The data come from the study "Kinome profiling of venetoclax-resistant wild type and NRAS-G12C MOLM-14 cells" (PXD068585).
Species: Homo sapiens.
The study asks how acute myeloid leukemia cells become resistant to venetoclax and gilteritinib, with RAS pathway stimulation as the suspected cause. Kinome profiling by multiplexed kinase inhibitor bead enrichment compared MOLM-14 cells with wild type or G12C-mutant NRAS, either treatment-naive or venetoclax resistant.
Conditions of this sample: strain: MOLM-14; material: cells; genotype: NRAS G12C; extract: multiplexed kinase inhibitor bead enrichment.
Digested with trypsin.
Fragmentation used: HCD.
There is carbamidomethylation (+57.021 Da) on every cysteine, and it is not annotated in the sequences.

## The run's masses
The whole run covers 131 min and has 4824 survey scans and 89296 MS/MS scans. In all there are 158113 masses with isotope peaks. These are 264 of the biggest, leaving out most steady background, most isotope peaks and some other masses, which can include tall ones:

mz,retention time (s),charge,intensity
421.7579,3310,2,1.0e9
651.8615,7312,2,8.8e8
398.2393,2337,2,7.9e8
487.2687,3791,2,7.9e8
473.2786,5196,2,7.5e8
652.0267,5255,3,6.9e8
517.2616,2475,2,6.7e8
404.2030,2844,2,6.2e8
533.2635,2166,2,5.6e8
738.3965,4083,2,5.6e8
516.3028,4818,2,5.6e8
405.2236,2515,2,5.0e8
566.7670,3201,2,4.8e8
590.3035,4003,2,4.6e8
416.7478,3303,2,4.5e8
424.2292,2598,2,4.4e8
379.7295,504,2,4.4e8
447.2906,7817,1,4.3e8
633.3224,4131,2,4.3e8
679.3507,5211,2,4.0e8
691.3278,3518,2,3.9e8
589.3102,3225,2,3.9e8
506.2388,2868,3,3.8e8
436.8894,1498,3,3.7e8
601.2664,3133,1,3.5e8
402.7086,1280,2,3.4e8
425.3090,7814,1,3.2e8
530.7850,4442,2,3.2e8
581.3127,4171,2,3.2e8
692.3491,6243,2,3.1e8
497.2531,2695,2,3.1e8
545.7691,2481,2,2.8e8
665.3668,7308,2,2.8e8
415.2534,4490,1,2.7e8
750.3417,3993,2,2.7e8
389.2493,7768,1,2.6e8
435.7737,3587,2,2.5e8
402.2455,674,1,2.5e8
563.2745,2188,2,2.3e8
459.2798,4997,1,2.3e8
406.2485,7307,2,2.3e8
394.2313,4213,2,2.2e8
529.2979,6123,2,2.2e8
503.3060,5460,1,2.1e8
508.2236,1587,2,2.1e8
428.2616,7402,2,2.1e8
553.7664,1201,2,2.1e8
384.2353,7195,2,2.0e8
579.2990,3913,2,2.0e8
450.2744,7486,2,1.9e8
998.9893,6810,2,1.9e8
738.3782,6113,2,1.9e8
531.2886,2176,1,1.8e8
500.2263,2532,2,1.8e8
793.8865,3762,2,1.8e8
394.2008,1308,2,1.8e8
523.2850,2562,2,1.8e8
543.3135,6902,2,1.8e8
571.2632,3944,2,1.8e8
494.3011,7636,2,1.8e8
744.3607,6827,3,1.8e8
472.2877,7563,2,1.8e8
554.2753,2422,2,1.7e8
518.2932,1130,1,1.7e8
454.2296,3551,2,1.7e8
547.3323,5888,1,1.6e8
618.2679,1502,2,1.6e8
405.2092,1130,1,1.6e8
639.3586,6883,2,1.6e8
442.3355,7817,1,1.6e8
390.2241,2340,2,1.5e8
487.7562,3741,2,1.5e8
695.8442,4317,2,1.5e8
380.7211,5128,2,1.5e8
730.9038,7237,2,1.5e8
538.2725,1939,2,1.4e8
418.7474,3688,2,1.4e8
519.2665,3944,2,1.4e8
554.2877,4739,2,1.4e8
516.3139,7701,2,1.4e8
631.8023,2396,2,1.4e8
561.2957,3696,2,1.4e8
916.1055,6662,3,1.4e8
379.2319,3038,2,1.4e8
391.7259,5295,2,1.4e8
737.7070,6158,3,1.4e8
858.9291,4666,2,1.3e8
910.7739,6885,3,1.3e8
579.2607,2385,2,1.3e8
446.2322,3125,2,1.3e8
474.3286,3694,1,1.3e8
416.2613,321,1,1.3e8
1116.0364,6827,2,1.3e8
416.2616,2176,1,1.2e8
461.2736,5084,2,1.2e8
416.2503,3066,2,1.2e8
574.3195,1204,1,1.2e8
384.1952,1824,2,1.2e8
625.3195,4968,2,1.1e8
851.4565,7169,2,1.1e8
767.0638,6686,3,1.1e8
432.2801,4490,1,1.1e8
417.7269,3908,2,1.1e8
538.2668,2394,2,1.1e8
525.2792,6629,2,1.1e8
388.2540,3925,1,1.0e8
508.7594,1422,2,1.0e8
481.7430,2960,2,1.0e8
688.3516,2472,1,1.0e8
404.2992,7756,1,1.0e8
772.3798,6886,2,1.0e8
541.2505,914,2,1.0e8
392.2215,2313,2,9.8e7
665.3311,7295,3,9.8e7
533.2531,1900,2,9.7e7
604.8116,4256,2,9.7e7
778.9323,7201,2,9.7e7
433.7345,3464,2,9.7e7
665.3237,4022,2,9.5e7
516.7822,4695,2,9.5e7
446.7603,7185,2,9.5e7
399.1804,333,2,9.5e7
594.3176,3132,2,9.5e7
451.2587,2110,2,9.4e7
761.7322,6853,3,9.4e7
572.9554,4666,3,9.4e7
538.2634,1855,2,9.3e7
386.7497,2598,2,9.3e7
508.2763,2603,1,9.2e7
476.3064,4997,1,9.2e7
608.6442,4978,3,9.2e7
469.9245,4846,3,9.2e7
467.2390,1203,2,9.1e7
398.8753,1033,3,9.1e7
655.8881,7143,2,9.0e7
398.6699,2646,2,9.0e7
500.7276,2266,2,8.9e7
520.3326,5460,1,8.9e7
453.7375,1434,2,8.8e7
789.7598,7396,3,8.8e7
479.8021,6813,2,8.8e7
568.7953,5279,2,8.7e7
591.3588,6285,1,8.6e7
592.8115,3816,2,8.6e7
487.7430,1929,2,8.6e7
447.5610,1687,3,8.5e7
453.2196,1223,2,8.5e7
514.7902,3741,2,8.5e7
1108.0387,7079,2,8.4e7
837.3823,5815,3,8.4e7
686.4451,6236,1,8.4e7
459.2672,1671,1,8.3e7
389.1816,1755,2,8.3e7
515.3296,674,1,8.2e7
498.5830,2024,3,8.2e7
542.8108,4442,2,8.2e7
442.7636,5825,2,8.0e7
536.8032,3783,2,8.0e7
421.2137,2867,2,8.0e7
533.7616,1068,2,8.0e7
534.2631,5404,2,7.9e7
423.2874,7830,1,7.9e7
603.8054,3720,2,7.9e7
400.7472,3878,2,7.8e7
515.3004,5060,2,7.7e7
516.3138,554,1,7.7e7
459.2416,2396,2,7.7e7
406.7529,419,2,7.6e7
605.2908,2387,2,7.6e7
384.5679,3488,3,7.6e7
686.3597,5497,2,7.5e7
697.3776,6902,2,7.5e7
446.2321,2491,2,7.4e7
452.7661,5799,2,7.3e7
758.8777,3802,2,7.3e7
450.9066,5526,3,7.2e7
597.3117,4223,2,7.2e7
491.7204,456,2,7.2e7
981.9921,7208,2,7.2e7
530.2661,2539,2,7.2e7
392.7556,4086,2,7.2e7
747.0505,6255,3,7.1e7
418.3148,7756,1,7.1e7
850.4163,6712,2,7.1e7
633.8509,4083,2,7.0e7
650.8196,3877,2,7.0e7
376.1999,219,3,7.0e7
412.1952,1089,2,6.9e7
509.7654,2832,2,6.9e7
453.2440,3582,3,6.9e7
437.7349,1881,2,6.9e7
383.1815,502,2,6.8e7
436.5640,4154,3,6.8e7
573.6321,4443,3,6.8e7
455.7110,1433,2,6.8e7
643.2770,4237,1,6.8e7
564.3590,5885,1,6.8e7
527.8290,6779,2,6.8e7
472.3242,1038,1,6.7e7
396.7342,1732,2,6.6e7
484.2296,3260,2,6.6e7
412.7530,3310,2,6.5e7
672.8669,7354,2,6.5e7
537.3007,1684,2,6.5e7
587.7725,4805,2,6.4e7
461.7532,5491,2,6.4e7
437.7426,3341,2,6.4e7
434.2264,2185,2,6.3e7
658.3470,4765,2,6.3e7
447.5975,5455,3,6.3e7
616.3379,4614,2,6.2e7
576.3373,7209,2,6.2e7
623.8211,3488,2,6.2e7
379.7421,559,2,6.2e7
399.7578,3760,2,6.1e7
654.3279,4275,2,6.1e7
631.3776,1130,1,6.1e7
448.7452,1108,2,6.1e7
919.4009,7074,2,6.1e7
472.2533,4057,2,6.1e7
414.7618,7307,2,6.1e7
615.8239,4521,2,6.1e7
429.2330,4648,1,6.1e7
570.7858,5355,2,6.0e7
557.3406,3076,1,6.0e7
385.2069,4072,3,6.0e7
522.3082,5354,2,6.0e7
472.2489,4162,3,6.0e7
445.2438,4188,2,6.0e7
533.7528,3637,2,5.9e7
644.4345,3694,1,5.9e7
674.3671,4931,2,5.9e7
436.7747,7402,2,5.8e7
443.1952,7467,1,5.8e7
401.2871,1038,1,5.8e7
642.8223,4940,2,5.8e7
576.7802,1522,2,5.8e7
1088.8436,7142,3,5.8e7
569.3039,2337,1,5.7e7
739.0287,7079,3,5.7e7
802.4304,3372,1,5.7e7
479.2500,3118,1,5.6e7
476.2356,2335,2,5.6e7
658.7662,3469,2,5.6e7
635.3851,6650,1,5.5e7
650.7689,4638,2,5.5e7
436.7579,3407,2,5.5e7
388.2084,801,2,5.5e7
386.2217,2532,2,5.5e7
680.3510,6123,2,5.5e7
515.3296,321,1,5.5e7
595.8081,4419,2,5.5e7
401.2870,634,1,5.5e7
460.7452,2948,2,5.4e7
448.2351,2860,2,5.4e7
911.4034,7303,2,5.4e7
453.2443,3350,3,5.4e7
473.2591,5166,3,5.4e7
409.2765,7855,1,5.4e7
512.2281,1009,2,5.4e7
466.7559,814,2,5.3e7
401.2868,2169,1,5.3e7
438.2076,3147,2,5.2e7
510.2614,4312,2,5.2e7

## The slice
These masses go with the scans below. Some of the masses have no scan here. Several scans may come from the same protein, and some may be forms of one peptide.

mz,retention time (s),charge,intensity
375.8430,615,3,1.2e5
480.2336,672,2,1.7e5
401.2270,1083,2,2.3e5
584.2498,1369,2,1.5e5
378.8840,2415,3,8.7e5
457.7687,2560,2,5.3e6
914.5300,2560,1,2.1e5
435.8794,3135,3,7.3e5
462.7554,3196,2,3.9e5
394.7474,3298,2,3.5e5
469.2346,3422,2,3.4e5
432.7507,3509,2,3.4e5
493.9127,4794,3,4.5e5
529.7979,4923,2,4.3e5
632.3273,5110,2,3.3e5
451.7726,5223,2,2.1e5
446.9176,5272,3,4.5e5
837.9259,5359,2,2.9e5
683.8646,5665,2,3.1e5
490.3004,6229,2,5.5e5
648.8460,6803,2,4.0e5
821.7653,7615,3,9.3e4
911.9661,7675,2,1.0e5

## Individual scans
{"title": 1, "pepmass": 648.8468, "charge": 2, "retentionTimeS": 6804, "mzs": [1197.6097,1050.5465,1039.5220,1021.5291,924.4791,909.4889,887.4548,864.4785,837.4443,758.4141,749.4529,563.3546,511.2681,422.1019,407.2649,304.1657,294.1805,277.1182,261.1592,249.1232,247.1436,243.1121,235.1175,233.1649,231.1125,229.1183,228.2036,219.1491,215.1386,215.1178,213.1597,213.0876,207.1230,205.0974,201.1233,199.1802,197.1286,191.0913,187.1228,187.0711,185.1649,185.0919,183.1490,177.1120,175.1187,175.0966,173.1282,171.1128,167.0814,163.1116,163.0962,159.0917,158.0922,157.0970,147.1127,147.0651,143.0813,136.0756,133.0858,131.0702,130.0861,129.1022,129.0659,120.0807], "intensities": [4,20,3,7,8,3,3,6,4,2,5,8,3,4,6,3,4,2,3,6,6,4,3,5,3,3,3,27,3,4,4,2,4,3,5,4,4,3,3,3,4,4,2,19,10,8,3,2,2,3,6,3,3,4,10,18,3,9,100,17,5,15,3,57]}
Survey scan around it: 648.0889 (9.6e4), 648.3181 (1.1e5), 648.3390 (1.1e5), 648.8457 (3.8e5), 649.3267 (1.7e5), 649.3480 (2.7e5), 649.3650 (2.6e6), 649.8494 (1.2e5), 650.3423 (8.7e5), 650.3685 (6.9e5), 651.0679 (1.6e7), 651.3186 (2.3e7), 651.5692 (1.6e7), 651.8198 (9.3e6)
Candidates:
1. VFGEDSVGVIFK | firm
Identified fragments: Imm-F (120.0807); y1-18 (129.1022); y1-17 (130.0861); y1 (147.1127); a2 (219.1491); b2 (247.1436); y2 (294.1805); b3 (304.1657); y3 (407.2649); y5 (563.3546); y7 (749.4529); y8 (864.4785); y10 (1050.5465); y11 (1197.6097)

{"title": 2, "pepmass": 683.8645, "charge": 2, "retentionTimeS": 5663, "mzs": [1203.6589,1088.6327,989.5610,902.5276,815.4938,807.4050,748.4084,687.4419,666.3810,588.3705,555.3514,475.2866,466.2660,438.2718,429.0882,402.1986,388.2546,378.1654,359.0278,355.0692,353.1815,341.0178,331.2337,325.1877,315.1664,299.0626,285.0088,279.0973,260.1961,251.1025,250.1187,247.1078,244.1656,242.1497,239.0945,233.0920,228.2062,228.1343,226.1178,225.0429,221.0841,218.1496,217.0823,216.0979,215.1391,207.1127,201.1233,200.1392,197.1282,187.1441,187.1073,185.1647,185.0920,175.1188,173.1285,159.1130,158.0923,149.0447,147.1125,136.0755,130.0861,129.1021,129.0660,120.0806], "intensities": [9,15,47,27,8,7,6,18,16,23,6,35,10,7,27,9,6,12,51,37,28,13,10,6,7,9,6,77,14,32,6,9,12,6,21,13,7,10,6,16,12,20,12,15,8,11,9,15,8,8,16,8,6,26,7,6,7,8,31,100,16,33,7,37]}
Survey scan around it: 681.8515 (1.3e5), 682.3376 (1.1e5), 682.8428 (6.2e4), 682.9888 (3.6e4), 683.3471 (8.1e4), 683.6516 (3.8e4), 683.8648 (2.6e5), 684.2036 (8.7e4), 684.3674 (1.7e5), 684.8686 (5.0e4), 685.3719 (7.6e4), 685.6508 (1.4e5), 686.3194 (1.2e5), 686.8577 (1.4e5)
Candidates:
1. YDVSSQVISQLK | firm
Identified fragments: y1-18 (129.1021); y1-17 (130.0861); Imm-Y (136.0755); y1 (147.1125); int. VS-28 (159.1130); int. IS-28 (173.1285); int. VS (187.1073); int. QV-28 (200.1392); int. IS (201.1233); int. SQ (216.0979); int. QV (228.1343); int. QL (242.1497); a2 (251.1025); y2 (260.1961); b2 (279.0973); int. SQV (315.1664); b3 (378.1654); y3 (388.2546); int. VSSQ (402.1986); y4 (475.2866); y5 (588.3705); y6 (687.4419); y7 (815.4938); y8 (902.5276); y9 (989.5610); y10 (1088.6327); y11 (1203.6589)

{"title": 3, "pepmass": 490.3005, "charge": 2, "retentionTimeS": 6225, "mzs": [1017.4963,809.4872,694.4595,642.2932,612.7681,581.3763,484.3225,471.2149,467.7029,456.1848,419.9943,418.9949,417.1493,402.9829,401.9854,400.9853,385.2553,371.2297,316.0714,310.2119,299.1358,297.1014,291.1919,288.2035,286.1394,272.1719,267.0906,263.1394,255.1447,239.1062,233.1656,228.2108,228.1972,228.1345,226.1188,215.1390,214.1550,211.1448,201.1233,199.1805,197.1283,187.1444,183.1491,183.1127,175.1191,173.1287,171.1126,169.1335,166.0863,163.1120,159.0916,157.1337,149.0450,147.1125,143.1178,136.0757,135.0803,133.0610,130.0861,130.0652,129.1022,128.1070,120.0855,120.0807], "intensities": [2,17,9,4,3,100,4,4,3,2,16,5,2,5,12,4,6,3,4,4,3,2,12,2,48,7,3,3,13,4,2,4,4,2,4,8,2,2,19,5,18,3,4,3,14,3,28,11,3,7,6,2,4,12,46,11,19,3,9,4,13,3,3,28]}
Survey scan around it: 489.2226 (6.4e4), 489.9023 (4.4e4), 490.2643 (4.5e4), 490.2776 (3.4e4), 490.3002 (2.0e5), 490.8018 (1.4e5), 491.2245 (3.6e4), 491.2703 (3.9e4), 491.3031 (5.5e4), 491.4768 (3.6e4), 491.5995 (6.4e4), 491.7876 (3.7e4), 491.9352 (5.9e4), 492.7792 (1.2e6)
Candidates:
1. GIDIPVLPR | firm
Identified fragments: a2 (143.1178); int. PV-28 (169.1335); b2 (171.1126); y1 (175.1191); int. IP-28 (183.1491); int. PV (197.1283); int. IP (211.1448); y2-17 (255.1447); y2 (272.1719); b3 (286.1394); y5^2 (291.1919); int. IPV (310.2119); y3 (385.2553); y4 (484.3225); y5 (581.3763); y6 (694.4595); y7 (809.4872)

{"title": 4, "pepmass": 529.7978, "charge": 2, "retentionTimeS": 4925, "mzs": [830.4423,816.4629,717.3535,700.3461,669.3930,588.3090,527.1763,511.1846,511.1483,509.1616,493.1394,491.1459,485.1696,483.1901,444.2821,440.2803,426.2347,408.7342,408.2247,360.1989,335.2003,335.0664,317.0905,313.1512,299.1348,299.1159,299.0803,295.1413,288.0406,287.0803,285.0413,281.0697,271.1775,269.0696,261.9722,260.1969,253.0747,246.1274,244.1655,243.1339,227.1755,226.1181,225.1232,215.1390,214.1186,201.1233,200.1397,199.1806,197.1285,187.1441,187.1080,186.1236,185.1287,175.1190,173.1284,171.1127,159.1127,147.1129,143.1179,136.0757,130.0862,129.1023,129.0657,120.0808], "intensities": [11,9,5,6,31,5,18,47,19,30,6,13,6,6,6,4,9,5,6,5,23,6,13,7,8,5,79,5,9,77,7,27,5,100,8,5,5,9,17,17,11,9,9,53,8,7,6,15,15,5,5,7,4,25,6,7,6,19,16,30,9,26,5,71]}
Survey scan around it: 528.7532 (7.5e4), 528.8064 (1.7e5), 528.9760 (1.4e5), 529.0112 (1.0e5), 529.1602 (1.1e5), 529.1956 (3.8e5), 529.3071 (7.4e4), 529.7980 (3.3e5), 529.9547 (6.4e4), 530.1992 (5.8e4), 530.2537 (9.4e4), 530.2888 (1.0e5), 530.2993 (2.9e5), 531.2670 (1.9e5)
Candidates:
1. EIFPQSLPK | firm
Identified fragments: Imm-F (120.0808); y1-18 (129.1023); y1-17 (130.0862); y1 (147.1129); a2 (215.1390); b2-18 (225.1232); b2 (243.1339); y2 (244.1655); int. PQS-18 (295.1413); int. PQS (313.1512); y6^2 (335.2003); y7^2 (408.7342); int. PQSL (426.2347); y4 (444.2821); y6 (669.3930); y7 (816.4629)

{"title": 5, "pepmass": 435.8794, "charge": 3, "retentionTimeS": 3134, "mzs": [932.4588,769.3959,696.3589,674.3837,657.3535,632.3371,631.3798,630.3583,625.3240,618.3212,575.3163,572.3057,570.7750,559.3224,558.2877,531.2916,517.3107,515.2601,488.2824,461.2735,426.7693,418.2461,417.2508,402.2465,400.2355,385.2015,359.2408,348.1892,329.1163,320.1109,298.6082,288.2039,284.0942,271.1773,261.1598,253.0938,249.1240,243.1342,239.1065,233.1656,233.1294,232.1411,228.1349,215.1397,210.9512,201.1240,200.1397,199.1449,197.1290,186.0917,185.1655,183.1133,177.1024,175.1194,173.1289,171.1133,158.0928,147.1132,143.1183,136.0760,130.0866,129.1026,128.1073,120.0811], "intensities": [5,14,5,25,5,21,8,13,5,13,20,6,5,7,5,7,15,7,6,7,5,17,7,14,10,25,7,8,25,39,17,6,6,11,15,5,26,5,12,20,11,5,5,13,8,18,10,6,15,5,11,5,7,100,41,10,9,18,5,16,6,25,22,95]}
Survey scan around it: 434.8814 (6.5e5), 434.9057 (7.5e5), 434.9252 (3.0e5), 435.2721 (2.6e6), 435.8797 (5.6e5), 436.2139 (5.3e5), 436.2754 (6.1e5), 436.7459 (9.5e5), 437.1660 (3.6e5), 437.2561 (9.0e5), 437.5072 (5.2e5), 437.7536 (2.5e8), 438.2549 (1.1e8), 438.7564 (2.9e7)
Candidates:
1. FEPYHDSALAR | good
Identified fragments: Imm-F (120.0811); Imm-Y (136.0760); y1-17 (158.0928); y1 (175.1194); a2 (249.1240); y3 (359.2408); y7^2 (385.2015); y9^2 (515.2601); y5 (517.3107); y10-18^2 (570.7750); y6 (632.3371); y7 (769.3959); y8 (932.4588)

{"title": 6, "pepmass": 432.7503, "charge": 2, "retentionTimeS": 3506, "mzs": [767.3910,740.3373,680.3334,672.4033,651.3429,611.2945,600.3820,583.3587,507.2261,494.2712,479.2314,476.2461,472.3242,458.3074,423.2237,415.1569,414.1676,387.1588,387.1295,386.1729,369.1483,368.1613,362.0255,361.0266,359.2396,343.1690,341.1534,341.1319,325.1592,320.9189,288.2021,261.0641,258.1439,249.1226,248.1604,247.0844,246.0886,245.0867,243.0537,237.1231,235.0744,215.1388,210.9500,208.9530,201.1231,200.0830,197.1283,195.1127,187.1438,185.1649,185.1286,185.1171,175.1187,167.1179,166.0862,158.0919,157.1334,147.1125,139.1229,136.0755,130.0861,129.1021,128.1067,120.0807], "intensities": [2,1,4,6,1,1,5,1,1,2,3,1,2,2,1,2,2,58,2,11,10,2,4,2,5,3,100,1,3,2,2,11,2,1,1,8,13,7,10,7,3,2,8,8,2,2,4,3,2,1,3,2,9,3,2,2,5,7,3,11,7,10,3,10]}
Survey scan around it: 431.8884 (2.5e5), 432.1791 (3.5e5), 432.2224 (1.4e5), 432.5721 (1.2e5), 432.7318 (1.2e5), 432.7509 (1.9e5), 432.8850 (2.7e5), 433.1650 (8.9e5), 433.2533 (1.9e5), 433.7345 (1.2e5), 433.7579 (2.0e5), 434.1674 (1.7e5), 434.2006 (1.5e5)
Candidates:
1. TYQLLAR | good
Identified fragments: Imm-Y (136.0755); y1-17 (158.0919); y1 (175.1187); a2 (237.1231); y3 (359.2396); y4 (472.3242); y5-17 (583.3587); y5 (600.3820)

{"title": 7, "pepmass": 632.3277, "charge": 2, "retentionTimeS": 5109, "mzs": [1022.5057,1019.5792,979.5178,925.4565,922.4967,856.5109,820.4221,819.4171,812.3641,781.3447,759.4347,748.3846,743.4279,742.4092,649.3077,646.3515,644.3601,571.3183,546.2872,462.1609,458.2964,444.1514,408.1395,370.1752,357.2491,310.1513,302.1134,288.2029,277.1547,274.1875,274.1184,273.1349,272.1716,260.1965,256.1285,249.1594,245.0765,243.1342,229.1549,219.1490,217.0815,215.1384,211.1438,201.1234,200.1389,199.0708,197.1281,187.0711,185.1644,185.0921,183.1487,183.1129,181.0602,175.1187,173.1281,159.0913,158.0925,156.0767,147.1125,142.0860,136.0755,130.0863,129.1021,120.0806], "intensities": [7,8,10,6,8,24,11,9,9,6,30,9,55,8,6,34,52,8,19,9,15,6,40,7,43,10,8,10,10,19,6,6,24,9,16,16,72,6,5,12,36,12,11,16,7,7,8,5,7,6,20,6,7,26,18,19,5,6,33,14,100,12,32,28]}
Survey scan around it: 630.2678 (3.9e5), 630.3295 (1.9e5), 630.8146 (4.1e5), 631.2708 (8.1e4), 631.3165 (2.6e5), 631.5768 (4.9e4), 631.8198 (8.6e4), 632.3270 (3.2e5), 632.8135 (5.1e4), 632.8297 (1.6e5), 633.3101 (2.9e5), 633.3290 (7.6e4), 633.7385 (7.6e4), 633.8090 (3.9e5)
Candidates:
1. DEYLVGETPIK | firm
Identified fragments: y1-18 (129.1021); y1-17 (130.0863); Imm-Y (136.0755); y1 (147.1125); int. PI-28 (183.1487); int. GE (187.0711); int. PI (211.1438); a2 (217.0815); b2 (245.0765); int. YL-28 (249.1594); y2 (260.1965); int. YL (277.1547); y3 (357.2491); b3 (408.1395); y4 (458.2964); y6 (644.3601); y7 (743.4279); y8 (856.5109); y9 (1019.5792)

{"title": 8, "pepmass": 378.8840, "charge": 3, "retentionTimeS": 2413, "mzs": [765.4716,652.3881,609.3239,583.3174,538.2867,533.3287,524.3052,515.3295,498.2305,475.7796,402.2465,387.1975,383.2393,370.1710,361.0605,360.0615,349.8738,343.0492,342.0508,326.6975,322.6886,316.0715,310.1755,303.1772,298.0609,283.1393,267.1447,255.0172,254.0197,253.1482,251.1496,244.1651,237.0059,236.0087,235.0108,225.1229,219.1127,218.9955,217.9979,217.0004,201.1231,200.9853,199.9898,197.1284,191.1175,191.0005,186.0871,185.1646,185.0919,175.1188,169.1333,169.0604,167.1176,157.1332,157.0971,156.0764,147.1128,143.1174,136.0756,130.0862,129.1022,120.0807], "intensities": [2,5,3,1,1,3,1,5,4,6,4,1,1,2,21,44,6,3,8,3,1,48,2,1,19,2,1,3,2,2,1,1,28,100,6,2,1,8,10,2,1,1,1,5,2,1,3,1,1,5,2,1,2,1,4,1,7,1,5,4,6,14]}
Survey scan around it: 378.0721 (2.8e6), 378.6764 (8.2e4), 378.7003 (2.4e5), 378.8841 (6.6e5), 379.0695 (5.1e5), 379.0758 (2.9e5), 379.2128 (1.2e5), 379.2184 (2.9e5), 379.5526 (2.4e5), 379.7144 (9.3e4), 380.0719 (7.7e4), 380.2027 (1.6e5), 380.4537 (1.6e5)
Candidates:
1. SPGQIHLVQR | good
Identified fragments: a2 (157.0971); y1 (175.1188); b2 (185.0919); y2 (303.1772); y5^2 (326.6975); y9^3 (349.8738); b4 (370.1710); y6^2 (383.2393); y3 (402.2465); y8^2 (475.7796); y4 (515.3295); y9^2 (524.3052); y5 (652.3881); y6 (765.4716)

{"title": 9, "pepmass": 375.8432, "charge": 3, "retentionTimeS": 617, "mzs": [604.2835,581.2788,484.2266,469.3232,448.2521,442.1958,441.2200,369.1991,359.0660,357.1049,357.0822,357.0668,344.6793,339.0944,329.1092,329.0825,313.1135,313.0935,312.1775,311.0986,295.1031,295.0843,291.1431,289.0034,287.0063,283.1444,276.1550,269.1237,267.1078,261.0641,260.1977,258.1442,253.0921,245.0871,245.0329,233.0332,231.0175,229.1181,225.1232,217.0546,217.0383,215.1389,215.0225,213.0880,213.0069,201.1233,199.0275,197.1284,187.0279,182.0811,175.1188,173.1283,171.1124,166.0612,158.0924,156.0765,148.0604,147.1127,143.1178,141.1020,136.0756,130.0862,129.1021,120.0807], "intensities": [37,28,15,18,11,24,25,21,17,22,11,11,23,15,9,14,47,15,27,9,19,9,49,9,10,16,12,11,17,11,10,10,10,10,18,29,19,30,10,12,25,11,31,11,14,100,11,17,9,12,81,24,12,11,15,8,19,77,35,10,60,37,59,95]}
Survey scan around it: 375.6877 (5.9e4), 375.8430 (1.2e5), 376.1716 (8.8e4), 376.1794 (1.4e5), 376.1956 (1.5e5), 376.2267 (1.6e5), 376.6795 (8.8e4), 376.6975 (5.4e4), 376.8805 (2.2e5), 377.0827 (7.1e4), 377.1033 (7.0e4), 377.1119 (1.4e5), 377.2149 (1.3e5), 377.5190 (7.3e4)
Candidates: unknown

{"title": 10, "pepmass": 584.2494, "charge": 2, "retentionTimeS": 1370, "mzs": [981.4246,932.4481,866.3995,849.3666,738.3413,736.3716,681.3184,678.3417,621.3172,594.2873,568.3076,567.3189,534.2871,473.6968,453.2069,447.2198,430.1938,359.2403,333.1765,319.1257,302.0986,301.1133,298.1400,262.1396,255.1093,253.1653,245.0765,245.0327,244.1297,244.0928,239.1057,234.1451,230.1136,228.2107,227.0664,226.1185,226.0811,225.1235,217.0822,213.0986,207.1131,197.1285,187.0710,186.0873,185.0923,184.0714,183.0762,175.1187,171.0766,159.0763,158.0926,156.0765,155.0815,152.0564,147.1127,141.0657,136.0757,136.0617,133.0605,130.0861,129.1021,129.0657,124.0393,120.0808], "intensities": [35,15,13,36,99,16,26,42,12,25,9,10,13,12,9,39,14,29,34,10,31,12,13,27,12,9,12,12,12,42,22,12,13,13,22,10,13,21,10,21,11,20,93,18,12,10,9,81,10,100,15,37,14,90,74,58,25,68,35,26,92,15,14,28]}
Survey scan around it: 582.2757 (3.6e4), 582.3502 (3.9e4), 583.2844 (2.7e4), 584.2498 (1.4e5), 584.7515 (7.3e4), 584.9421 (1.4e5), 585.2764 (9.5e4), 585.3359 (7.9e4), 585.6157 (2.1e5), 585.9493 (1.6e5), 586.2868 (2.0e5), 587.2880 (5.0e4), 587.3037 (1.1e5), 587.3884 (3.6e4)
Candidates:
1. GEDQGSFNADK | firm
Identified fragments: Imm-F (120.0808); y1-18 (129.1021); y1-17 (130.0861); y1 (147.1127); a2 (159.0763); b2 (187.0710); y2-18 (244.1297); y2 (262.1396); int. DQG (301.1133); b3 (302.0986); y3 (333.1765); y4-17 (430.1938); y4 (447.2198); y5 (594.2873); y6 (681.3184); y7 (738.3413); y8-17 (849.3666); y8 (866.3995); y9 (981.4246)

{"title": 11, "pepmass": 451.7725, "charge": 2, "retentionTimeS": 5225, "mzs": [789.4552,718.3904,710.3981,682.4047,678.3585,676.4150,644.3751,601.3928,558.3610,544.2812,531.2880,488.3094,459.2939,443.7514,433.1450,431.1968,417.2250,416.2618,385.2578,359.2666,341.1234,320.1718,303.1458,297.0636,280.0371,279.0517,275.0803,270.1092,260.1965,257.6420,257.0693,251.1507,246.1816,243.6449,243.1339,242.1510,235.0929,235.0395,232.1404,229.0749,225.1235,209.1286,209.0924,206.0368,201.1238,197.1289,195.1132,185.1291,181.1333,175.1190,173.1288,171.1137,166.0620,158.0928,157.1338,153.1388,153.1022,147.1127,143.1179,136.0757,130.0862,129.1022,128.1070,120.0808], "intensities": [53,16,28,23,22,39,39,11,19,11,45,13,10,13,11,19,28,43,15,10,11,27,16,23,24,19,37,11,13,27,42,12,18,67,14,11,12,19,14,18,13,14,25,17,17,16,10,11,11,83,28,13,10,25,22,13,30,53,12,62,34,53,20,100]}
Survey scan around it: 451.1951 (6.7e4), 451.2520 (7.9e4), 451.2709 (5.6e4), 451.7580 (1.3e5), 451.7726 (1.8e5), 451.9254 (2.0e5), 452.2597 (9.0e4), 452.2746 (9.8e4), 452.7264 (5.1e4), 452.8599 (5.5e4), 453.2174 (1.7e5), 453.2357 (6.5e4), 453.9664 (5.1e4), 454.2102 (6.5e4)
Candidates:
1. IGMIEIVK | firm
Identified fragments: y1-18 (129.1022); y1-17 (130.0862); a2 (143.1179); y1 (147.1127); b2-18 (153.1022); b2 (171.1137); y2 (246.1816); y3 (359.2666); y4 (488.3094); b5 (544.2812); y5 (601.3928); y7 (789.4552)

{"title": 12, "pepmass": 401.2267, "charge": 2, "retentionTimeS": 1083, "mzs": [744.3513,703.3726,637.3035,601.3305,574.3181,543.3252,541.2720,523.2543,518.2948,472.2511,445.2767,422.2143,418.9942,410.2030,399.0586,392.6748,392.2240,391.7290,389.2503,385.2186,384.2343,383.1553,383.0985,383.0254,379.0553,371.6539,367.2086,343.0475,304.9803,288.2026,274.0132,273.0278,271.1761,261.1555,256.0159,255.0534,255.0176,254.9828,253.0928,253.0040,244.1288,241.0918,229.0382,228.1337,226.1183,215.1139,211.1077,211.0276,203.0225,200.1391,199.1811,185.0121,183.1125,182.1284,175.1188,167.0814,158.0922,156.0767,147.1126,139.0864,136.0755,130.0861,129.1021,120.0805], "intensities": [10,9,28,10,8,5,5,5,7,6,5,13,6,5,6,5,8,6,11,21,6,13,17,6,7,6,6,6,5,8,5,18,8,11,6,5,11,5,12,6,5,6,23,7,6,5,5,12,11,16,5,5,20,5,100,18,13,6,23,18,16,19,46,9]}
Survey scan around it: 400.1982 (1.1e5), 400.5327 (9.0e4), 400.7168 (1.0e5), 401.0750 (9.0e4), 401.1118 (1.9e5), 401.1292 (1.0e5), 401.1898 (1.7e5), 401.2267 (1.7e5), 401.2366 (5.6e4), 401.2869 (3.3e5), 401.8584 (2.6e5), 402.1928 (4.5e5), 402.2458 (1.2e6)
Candidates:
1. QVEALNK | good
Identified fragments: y1-18 (129.1021); y1-17 (130.0861); y1 (147.1126); a2 (200.1391); b2-17 (211.1077); b2 (228.1337); y2-17 (244.1288); y2 (261.1555); parent-18^2 (392.2240); b4-18 (410.2030); y4 (445.2767); y5 (574.3181)

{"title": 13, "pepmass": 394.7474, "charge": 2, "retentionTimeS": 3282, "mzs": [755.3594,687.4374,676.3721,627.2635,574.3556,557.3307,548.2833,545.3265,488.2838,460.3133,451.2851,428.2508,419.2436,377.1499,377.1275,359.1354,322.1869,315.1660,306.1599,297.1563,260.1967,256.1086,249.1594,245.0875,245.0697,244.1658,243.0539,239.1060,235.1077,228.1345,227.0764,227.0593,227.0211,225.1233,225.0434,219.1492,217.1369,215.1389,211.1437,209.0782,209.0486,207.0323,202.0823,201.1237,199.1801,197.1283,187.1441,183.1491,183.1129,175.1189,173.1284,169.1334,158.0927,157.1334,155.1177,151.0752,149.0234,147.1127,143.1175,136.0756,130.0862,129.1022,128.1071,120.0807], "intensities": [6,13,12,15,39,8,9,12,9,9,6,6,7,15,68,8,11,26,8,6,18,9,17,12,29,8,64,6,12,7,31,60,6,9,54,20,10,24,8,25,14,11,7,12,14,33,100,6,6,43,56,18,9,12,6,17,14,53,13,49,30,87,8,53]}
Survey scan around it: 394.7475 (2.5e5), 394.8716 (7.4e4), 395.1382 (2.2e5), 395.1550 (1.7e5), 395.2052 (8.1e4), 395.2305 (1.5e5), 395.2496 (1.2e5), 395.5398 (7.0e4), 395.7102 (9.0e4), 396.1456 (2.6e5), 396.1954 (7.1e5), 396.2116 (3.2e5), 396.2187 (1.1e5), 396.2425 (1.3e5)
Candidates:
1. TLNSLIK | fair
2. TINSLIK | speculative
Leucine and isoleucine cannot be told apart here.
Identified fragments, assuming the first: y1-18 (129.1022); y1-17 (130.0862); y1 (147.1127); a2 (187.1441); b2-18 (197.1283); b2 (215.1389); y2 (260.1967); int. LNS-18 (297.1563); int. LNS (315.1660); int. LNSL (428.2508); y4 (460.3133); y5-17 (557.3307); y5 (574.3556); y6 (687.4374)

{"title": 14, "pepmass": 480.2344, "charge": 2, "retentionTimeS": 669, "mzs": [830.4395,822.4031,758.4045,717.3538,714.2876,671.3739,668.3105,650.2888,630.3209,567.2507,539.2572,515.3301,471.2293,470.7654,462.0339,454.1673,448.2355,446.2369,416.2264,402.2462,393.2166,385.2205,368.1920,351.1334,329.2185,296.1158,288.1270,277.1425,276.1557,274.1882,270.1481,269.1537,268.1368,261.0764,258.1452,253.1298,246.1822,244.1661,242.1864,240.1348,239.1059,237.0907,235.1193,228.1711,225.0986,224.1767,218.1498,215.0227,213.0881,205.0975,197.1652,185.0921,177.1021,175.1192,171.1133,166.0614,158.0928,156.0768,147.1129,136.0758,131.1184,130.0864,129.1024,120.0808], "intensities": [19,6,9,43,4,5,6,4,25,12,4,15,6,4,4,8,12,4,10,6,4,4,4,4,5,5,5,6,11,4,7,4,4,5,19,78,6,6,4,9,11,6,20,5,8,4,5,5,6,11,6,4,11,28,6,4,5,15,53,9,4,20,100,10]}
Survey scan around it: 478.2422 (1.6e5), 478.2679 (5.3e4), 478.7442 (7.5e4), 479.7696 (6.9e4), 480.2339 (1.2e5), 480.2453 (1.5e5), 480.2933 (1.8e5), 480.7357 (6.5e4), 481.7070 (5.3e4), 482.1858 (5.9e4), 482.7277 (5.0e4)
Candidates:
1. HSDNIM(ox)VK | firm
Identified fragments: y1-18 (129.1024); y1-17 (130.0864); y1 (147.1129); b2 (225.0986); y2-18 (228.1711); y2 (246.1822); y3-64 (329.2185); y6^2 (368.1920); y3 (393.2166); parent-64^2 (448.2355); b4 (454.1673); parent-18^2 (471.2293); a5 (539.2572); b5 (567.2507); b6-64 (650.2888); y6-64 (671.3739); b6 (714.2876); y6-18 (717.3538); y7-64 (758.4045); y7 (822.4031)

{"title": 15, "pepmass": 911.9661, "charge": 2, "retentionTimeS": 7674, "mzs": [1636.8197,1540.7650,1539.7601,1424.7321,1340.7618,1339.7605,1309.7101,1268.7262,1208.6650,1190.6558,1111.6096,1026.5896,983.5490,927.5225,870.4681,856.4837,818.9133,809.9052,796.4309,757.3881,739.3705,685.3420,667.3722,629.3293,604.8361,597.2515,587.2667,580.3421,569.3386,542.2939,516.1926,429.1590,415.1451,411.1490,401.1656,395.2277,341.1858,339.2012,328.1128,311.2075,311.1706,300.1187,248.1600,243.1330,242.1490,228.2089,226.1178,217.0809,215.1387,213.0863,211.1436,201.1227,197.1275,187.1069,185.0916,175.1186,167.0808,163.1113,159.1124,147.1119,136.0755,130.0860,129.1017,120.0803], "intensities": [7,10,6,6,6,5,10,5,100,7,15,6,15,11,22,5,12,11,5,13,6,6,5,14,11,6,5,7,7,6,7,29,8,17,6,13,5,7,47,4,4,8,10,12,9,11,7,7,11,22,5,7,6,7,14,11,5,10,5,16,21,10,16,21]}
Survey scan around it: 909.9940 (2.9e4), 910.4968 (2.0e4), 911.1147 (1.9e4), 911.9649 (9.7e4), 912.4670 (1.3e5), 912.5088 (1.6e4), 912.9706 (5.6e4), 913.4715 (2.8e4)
Candidates:
1. VSPDDTPGAILQSFFTK | firm
Identified fragments: Imm-F (120.0803); y1-18 (129.1017); y1-17 (130.0860); y1 (147.1119); a2 (159.1124); int. SP-18 (167.0808); int. SP (185.0916); b2 (187.1069); int. PD (213.0863); int. DT (217.0809); int. PGA (226.1178); int. LQ (242.1490); y2 (248.1600); int. SPD (300.1187); int. PDD (328.1128); int. PGAI (339.2012); y3 (395.2277); int. SPDD (415.1451); int. PDDT (429.1590); y4 (542.2939); int. PGAILQ (580.3421); b6-18 (597.2515); y11^2 (604.8361); y5 (629.3293); y6-18 (739.3705); y6 (757.3881); y15-18^2 (809.9052); y15^2 (818.9133); y7 (870.4681); y8 (983.5490); y10 (1111.6096); y11-18 (1190.6558); y11 (1208.6650); y12 (1309.7101); y13 (1424.7321); y14 (1539.7601); y14 M+1 (1540.7650); y15 (1636.8197)
Looks chimeric with: LEEIAELVASSLPSPLR (2+), giving y1 (175.1186); b2 (243.1330); y5 (569.3386); b6 (685.3420); y8 (856.4837); y9 (927.5225); y10 (1026.5896); y13 (1339.7605)

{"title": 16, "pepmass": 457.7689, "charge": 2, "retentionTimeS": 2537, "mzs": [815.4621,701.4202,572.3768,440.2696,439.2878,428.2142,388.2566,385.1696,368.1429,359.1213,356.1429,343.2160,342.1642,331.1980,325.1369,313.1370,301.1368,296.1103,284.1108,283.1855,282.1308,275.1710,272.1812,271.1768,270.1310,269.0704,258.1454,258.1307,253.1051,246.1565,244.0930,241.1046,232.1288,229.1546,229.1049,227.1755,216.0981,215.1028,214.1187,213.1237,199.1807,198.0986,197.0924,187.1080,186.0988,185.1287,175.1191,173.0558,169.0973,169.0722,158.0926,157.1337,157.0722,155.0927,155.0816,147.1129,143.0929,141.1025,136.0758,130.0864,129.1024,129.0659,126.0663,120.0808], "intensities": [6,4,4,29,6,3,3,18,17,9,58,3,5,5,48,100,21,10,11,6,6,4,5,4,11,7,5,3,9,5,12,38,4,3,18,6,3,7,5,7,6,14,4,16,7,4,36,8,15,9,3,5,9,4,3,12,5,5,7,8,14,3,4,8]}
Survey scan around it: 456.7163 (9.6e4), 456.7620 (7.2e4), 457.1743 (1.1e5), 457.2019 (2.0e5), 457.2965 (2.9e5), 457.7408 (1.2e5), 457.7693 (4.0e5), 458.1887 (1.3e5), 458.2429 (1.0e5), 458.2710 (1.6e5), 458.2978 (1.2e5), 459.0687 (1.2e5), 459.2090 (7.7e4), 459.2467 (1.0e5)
Candidates:
1. VNELAIQK | good
Identified fragments: y1-18 (129.1024); y1-17 (130.0864); y1 (147.1129); b2-17 (197.0924); b2 (214.1187); y2-17 (258.1454); y2 (275.1710); y3 (388.2566); y5 (572.3768); y6 (701.4202); y7 (815.4621)

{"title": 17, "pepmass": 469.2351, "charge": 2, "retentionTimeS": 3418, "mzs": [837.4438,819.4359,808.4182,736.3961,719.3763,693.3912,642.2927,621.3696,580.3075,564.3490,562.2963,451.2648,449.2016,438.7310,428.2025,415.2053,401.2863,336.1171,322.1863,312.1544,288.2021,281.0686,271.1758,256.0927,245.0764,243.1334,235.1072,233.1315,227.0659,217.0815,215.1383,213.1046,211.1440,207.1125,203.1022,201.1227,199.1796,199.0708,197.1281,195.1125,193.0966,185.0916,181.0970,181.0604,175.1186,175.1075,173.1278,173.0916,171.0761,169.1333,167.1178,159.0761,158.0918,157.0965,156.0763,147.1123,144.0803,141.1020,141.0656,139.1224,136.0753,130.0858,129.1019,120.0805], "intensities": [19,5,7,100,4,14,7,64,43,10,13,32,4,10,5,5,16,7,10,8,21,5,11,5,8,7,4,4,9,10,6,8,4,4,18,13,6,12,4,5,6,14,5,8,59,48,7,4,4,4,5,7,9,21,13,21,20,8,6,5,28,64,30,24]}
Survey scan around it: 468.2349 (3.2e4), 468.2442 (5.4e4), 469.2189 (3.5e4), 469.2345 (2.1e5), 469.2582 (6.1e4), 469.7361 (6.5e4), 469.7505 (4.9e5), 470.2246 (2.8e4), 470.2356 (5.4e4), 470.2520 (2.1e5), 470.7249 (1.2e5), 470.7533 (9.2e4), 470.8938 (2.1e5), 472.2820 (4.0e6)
Candidates:
1. EDIEYIR | firm
Identified fragments: Imm-Y (136.0753); y1-17 (158.0918); y1 (175.1186); a2 (217.0815); b2-18 (227.0659); b2 (245.0764); y2-17 (271.1758); y2 (288.2021); y3 (451.2648); y4-18 (562.2963); y4 (580.3075); y5 (693.3912); y6 (808.4182)
Looks chimeric with: TTDGYLLR (2+), giving b2 (203.1022); y3 (401.2863); y4 (564.3490); y5 (621.3696); y6 (736.3961); y7 (837.4438)

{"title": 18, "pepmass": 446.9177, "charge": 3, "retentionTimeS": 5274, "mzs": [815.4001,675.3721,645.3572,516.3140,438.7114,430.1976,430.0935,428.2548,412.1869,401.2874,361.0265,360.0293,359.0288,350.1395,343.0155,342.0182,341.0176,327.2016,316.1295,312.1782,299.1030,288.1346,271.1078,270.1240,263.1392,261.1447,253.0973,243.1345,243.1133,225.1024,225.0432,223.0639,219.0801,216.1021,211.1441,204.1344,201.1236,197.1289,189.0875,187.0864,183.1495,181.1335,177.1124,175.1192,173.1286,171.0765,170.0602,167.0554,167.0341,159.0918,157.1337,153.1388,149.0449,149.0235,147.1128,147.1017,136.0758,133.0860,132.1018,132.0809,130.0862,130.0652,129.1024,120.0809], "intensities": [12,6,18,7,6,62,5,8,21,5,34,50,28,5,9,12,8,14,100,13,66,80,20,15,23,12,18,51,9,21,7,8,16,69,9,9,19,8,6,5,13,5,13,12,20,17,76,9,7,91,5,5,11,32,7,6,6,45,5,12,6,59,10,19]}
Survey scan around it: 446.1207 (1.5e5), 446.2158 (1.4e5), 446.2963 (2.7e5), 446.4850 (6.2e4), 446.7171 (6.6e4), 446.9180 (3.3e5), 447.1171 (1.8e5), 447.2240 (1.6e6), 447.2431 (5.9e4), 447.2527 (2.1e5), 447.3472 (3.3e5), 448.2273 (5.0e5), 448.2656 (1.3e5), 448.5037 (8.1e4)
Candidates:
1. SLLPLSTSLDHR | good
Identified fragments: a2 (173.1286); y1 (175.1192); b2 (201.1236); y2 (312.1782); y7 (815.4001)

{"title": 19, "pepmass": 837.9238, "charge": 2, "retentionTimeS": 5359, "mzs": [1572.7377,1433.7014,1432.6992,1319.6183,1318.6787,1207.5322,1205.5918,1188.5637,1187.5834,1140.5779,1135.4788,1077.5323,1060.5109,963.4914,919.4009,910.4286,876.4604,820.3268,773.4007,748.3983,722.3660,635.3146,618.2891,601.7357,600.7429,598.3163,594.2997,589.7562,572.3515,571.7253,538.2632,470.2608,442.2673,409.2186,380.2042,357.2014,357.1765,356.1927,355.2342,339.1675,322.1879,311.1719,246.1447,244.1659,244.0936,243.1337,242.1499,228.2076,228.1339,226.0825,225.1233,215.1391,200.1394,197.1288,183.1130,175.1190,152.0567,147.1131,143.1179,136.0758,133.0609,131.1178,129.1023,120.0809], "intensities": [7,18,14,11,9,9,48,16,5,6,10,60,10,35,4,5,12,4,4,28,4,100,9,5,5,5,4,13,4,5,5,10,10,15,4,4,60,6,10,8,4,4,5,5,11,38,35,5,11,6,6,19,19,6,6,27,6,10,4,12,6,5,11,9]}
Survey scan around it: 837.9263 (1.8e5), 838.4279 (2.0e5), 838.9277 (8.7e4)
Candidates:
1. LENLQNSQLPESFR | firm
Identified fragments: Imm-F (120.0809); y1 (175.1190); int. NL-28 (200.1394); a2 (215.1391); b2-18 (225.1233); int. EN-18 (226.0825); int. NL (228.1339); int. LQ (242.1499); b2 (243.1337); int. EN (244.0936); y2 (322.1879); b3-18 (339.1675); int. NLQ (356.1927); b3 (357.1765); y3 (409.2186); a4 (442.2673); b4 (470.2608); y4 (538.2632); y10-18^2 (594.2997); b5 (598.3163); y5-17 (618.2891); y5 (635.3146); y6 (748.3983); y7 (876.4604); b8-17 (910.4286); y8 (963.4914); y9-17 (1060.5109); y9 (1077.5323); y10-18 (1187.5834); y10-17 (1188.5637); y10 (1205.5918); y11 (1318.6787)

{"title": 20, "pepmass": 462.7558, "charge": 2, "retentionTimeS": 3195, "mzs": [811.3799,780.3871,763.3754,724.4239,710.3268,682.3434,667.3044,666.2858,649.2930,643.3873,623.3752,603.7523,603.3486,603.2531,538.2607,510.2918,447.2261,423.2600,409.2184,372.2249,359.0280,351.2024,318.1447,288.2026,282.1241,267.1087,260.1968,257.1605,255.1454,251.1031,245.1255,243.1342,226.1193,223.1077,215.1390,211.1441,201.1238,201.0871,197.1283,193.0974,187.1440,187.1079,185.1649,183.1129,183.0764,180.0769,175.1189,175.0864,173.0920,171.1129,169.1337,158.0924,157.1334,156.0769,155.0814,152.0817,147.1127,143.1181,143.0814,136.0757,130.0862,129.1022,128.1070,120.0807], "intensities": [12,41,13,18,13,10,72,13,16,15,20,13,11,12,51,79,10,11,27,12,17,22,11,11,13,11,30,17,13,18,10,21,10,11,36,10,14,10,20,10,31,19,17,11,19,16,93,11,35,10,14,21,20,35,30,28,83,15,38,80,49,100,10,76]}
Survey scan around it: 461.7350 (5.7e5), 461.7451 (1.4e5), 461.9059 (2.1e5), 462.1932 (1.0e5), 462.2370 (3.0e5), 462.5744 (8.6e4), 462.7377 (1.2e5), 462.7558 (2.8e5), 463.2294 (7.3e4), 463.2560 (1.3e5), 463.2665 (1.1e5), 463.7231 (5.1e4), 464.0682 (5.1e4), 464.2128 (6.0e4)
Candidates:
1. EATISYIK | firm
Identified fragments: y1-18 (129.1022); y1-17 (130.0862); Imm-Y (136.0757); y1 (147.1127); a2 (173.0920); b2-18 (183.0764); b2 (201.0871); y2 (260.1968); y3 (423.2600); y4 (510.2918); y5 (623.3752); y6 (724.4239)
Looks chimeric with: AALEEFSR (2+), giving b2 (143.0814); y1 (175.1189); y3 (409.2184); y4 (538.2607); y5 (667.3044); y6 (780.3871)

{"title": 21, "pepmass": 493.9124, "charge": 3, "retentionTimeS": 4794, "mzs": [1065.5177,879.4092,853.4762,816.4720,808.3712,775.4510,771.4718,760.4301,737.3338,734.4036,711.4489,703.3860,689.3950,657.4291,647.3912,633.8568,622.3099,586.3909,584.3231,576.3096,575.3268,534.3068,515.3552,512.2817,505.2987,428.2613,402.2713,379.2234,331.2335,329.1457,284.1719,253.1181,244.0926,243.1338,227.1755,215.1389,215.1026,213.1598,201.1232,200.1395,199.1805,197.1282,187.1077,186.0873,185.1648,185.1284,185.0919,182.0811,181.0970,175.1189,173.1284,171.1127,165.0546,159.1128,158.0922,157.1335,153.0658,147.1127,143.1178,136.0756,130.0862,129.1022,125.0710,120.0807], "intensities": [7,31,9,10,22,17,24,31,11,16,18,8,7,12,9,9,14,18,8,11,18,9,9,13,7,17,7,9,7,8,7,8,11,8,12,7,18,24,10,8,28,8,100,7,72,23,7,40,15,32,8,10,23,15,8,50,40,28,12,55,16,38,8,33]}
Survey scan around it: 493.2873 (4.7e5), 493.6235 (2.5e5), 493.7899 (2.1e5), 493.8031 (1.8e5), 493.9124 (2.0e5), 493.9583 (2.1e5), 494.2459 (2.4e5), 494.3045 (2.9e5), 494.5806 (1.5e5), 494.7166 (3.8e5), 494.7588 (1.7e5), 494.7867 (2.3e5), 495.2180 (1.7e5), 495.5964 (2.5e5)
Candidates:
1. ALETSVAADFYHR | firm
Identified fragments: Imm-F (120.0807); Imm-Y (136.0756); a2 (157.1335); y1-17 (158.0922); y1 (175.1189); b2 (185.1284); y4 (622.3099); y5 (737.3338); y6 (808.3712); y7 (879.4092); y9 (1065.5177)
Looks chimeric with: DVNAAIAAIK (2+), giving y1 (147.1127); b2 (215.1026); b3 (329.1457); y3 (331.2335); y4 (402.2713); y5 (515.3552); y6 (586.3909); y7 (657.4291); y8 (771.4718)

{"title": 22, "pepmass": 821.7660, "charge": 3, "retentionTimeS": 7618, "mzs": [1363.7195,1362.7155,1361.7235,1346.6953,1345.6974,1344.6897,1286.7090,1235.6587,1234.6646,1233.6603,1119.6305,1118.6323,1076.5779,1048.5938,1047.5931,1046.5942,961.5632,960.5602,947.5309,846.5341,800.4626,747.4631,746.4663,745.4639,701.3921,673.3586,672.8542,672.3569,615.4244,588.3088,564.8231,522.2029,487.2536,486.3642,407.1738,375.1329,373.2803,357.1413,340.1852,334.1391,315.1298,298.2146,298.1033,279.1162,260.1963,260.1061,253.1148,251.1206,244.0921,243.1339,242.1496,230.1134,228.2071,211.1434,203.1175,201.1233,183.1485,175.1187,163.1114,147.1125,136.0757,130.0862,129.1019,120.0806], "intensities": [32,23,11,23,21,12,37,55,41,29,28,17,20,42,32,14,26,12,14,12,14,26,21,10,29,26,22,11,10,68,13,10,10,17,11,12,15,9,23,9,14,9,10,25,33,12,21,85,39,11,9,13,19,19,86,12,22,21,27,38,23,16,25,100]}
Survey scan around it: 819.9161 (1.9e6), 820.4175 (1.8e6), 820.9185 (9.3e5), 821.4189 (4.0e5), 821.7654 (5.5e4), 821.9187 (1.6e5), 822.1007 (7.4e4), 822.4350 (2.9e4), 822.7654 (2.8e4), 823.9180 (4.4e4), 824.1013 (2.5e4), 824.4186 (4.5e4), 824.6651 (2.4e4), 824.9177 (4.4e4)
Candidates:
1. SAAASLSSM(ox)ELIPIEFVLPTSQR | good
Identified fragments: Imm-F (120.0806); y1 (175.1187); b3 (230.1134); int. PIE (340.1852); int. PIEF (487.2536); y6 (701.3921); y7 (800.4626); y8 (947.5309); y9 (1076.5779); y11 (1286.7090)

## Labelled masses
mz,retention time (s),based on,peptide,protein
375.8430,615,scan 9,not assigned,-
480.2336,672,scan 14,HSDNIM(ox)VK,PIK3CB
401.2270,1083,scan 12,QVEALNK,PIK3CB
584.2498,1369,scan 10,GEDQGSFNADK,PIK3CG
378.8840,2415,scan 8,SPGQIHLVQR,PIK3CG
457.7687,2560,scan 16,VNELAIQK,PIK3CB
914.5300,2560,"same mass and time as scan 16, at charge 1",VNELAIQK,PIK3CB
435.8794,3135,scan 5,FEPYHDSALAR,PIK3CG
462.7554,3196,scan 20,EATISYIK,PIK3CB
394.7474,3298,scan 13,TLNSLIK (I or L uncertain),PIK3CB (or a close relative)
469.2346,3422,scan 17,EDIEYIR,PIK3CG
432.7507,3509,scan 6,TYQLLAR,PIK3CG (or a close relative)
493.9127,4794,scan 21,ALETSVAADFYHR,PIK3CG
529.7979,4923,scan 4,EIFPQSLPK,PIK3CB
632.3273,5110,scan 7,DEYLVGETPIK,PIK3CG
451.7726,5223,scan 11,IGMIEIVK,PIK3CG
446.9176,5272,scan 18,SLLPLSTSLDHR,GEMIN5
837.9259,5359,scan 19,LENLQNSQLPESFR,PIK3CG
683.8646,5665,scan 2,YDVSSQVISQLK,PIK3CG
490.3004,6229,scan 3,GIDIPVLPR,PIK3CG
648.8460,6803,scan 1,VFGEDSVGVIFK,PIK3CB
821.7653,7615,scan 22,SAAASLSSM(ox)ELIPIEFVLPTSQR,PIK3CG
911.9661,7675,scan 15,VSPDDTPGAILQSFFTK,PIK3CG

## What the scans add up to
- Scans 1, 4, 12, 13, 14, 16 and 20: 7 peptides of Phosphatidylinositol 4,5-bisphosphate 3-kinase catalytic subunit beta isoform (PIK3CB, P42338). These scans cover residues 49-56, 223-230, 567-575, 712-718, 721-727, 794-805 and 921-928 of its 1070 residues. 1 of the peptides could also come from a close relative.
- Scans 2, 3, 5, 6, 7, 8, 10, 11, 15, 17, 19, 21 and 22: 13 peptides of Phosphatidylinositol 4,5-bisphosphate 3-kinase catalytic subunit gamma isoform (PIK3CG, P48736). These scans cover residues 27-49, 78-90, 131-140, 235-251, 278-288, 367-375, 491-501, 607-613, 669-679, 757-768, 771-784, 876-883 and 1046-1052 of its 1102 residues. 1 of the peptides could also come from a close relative.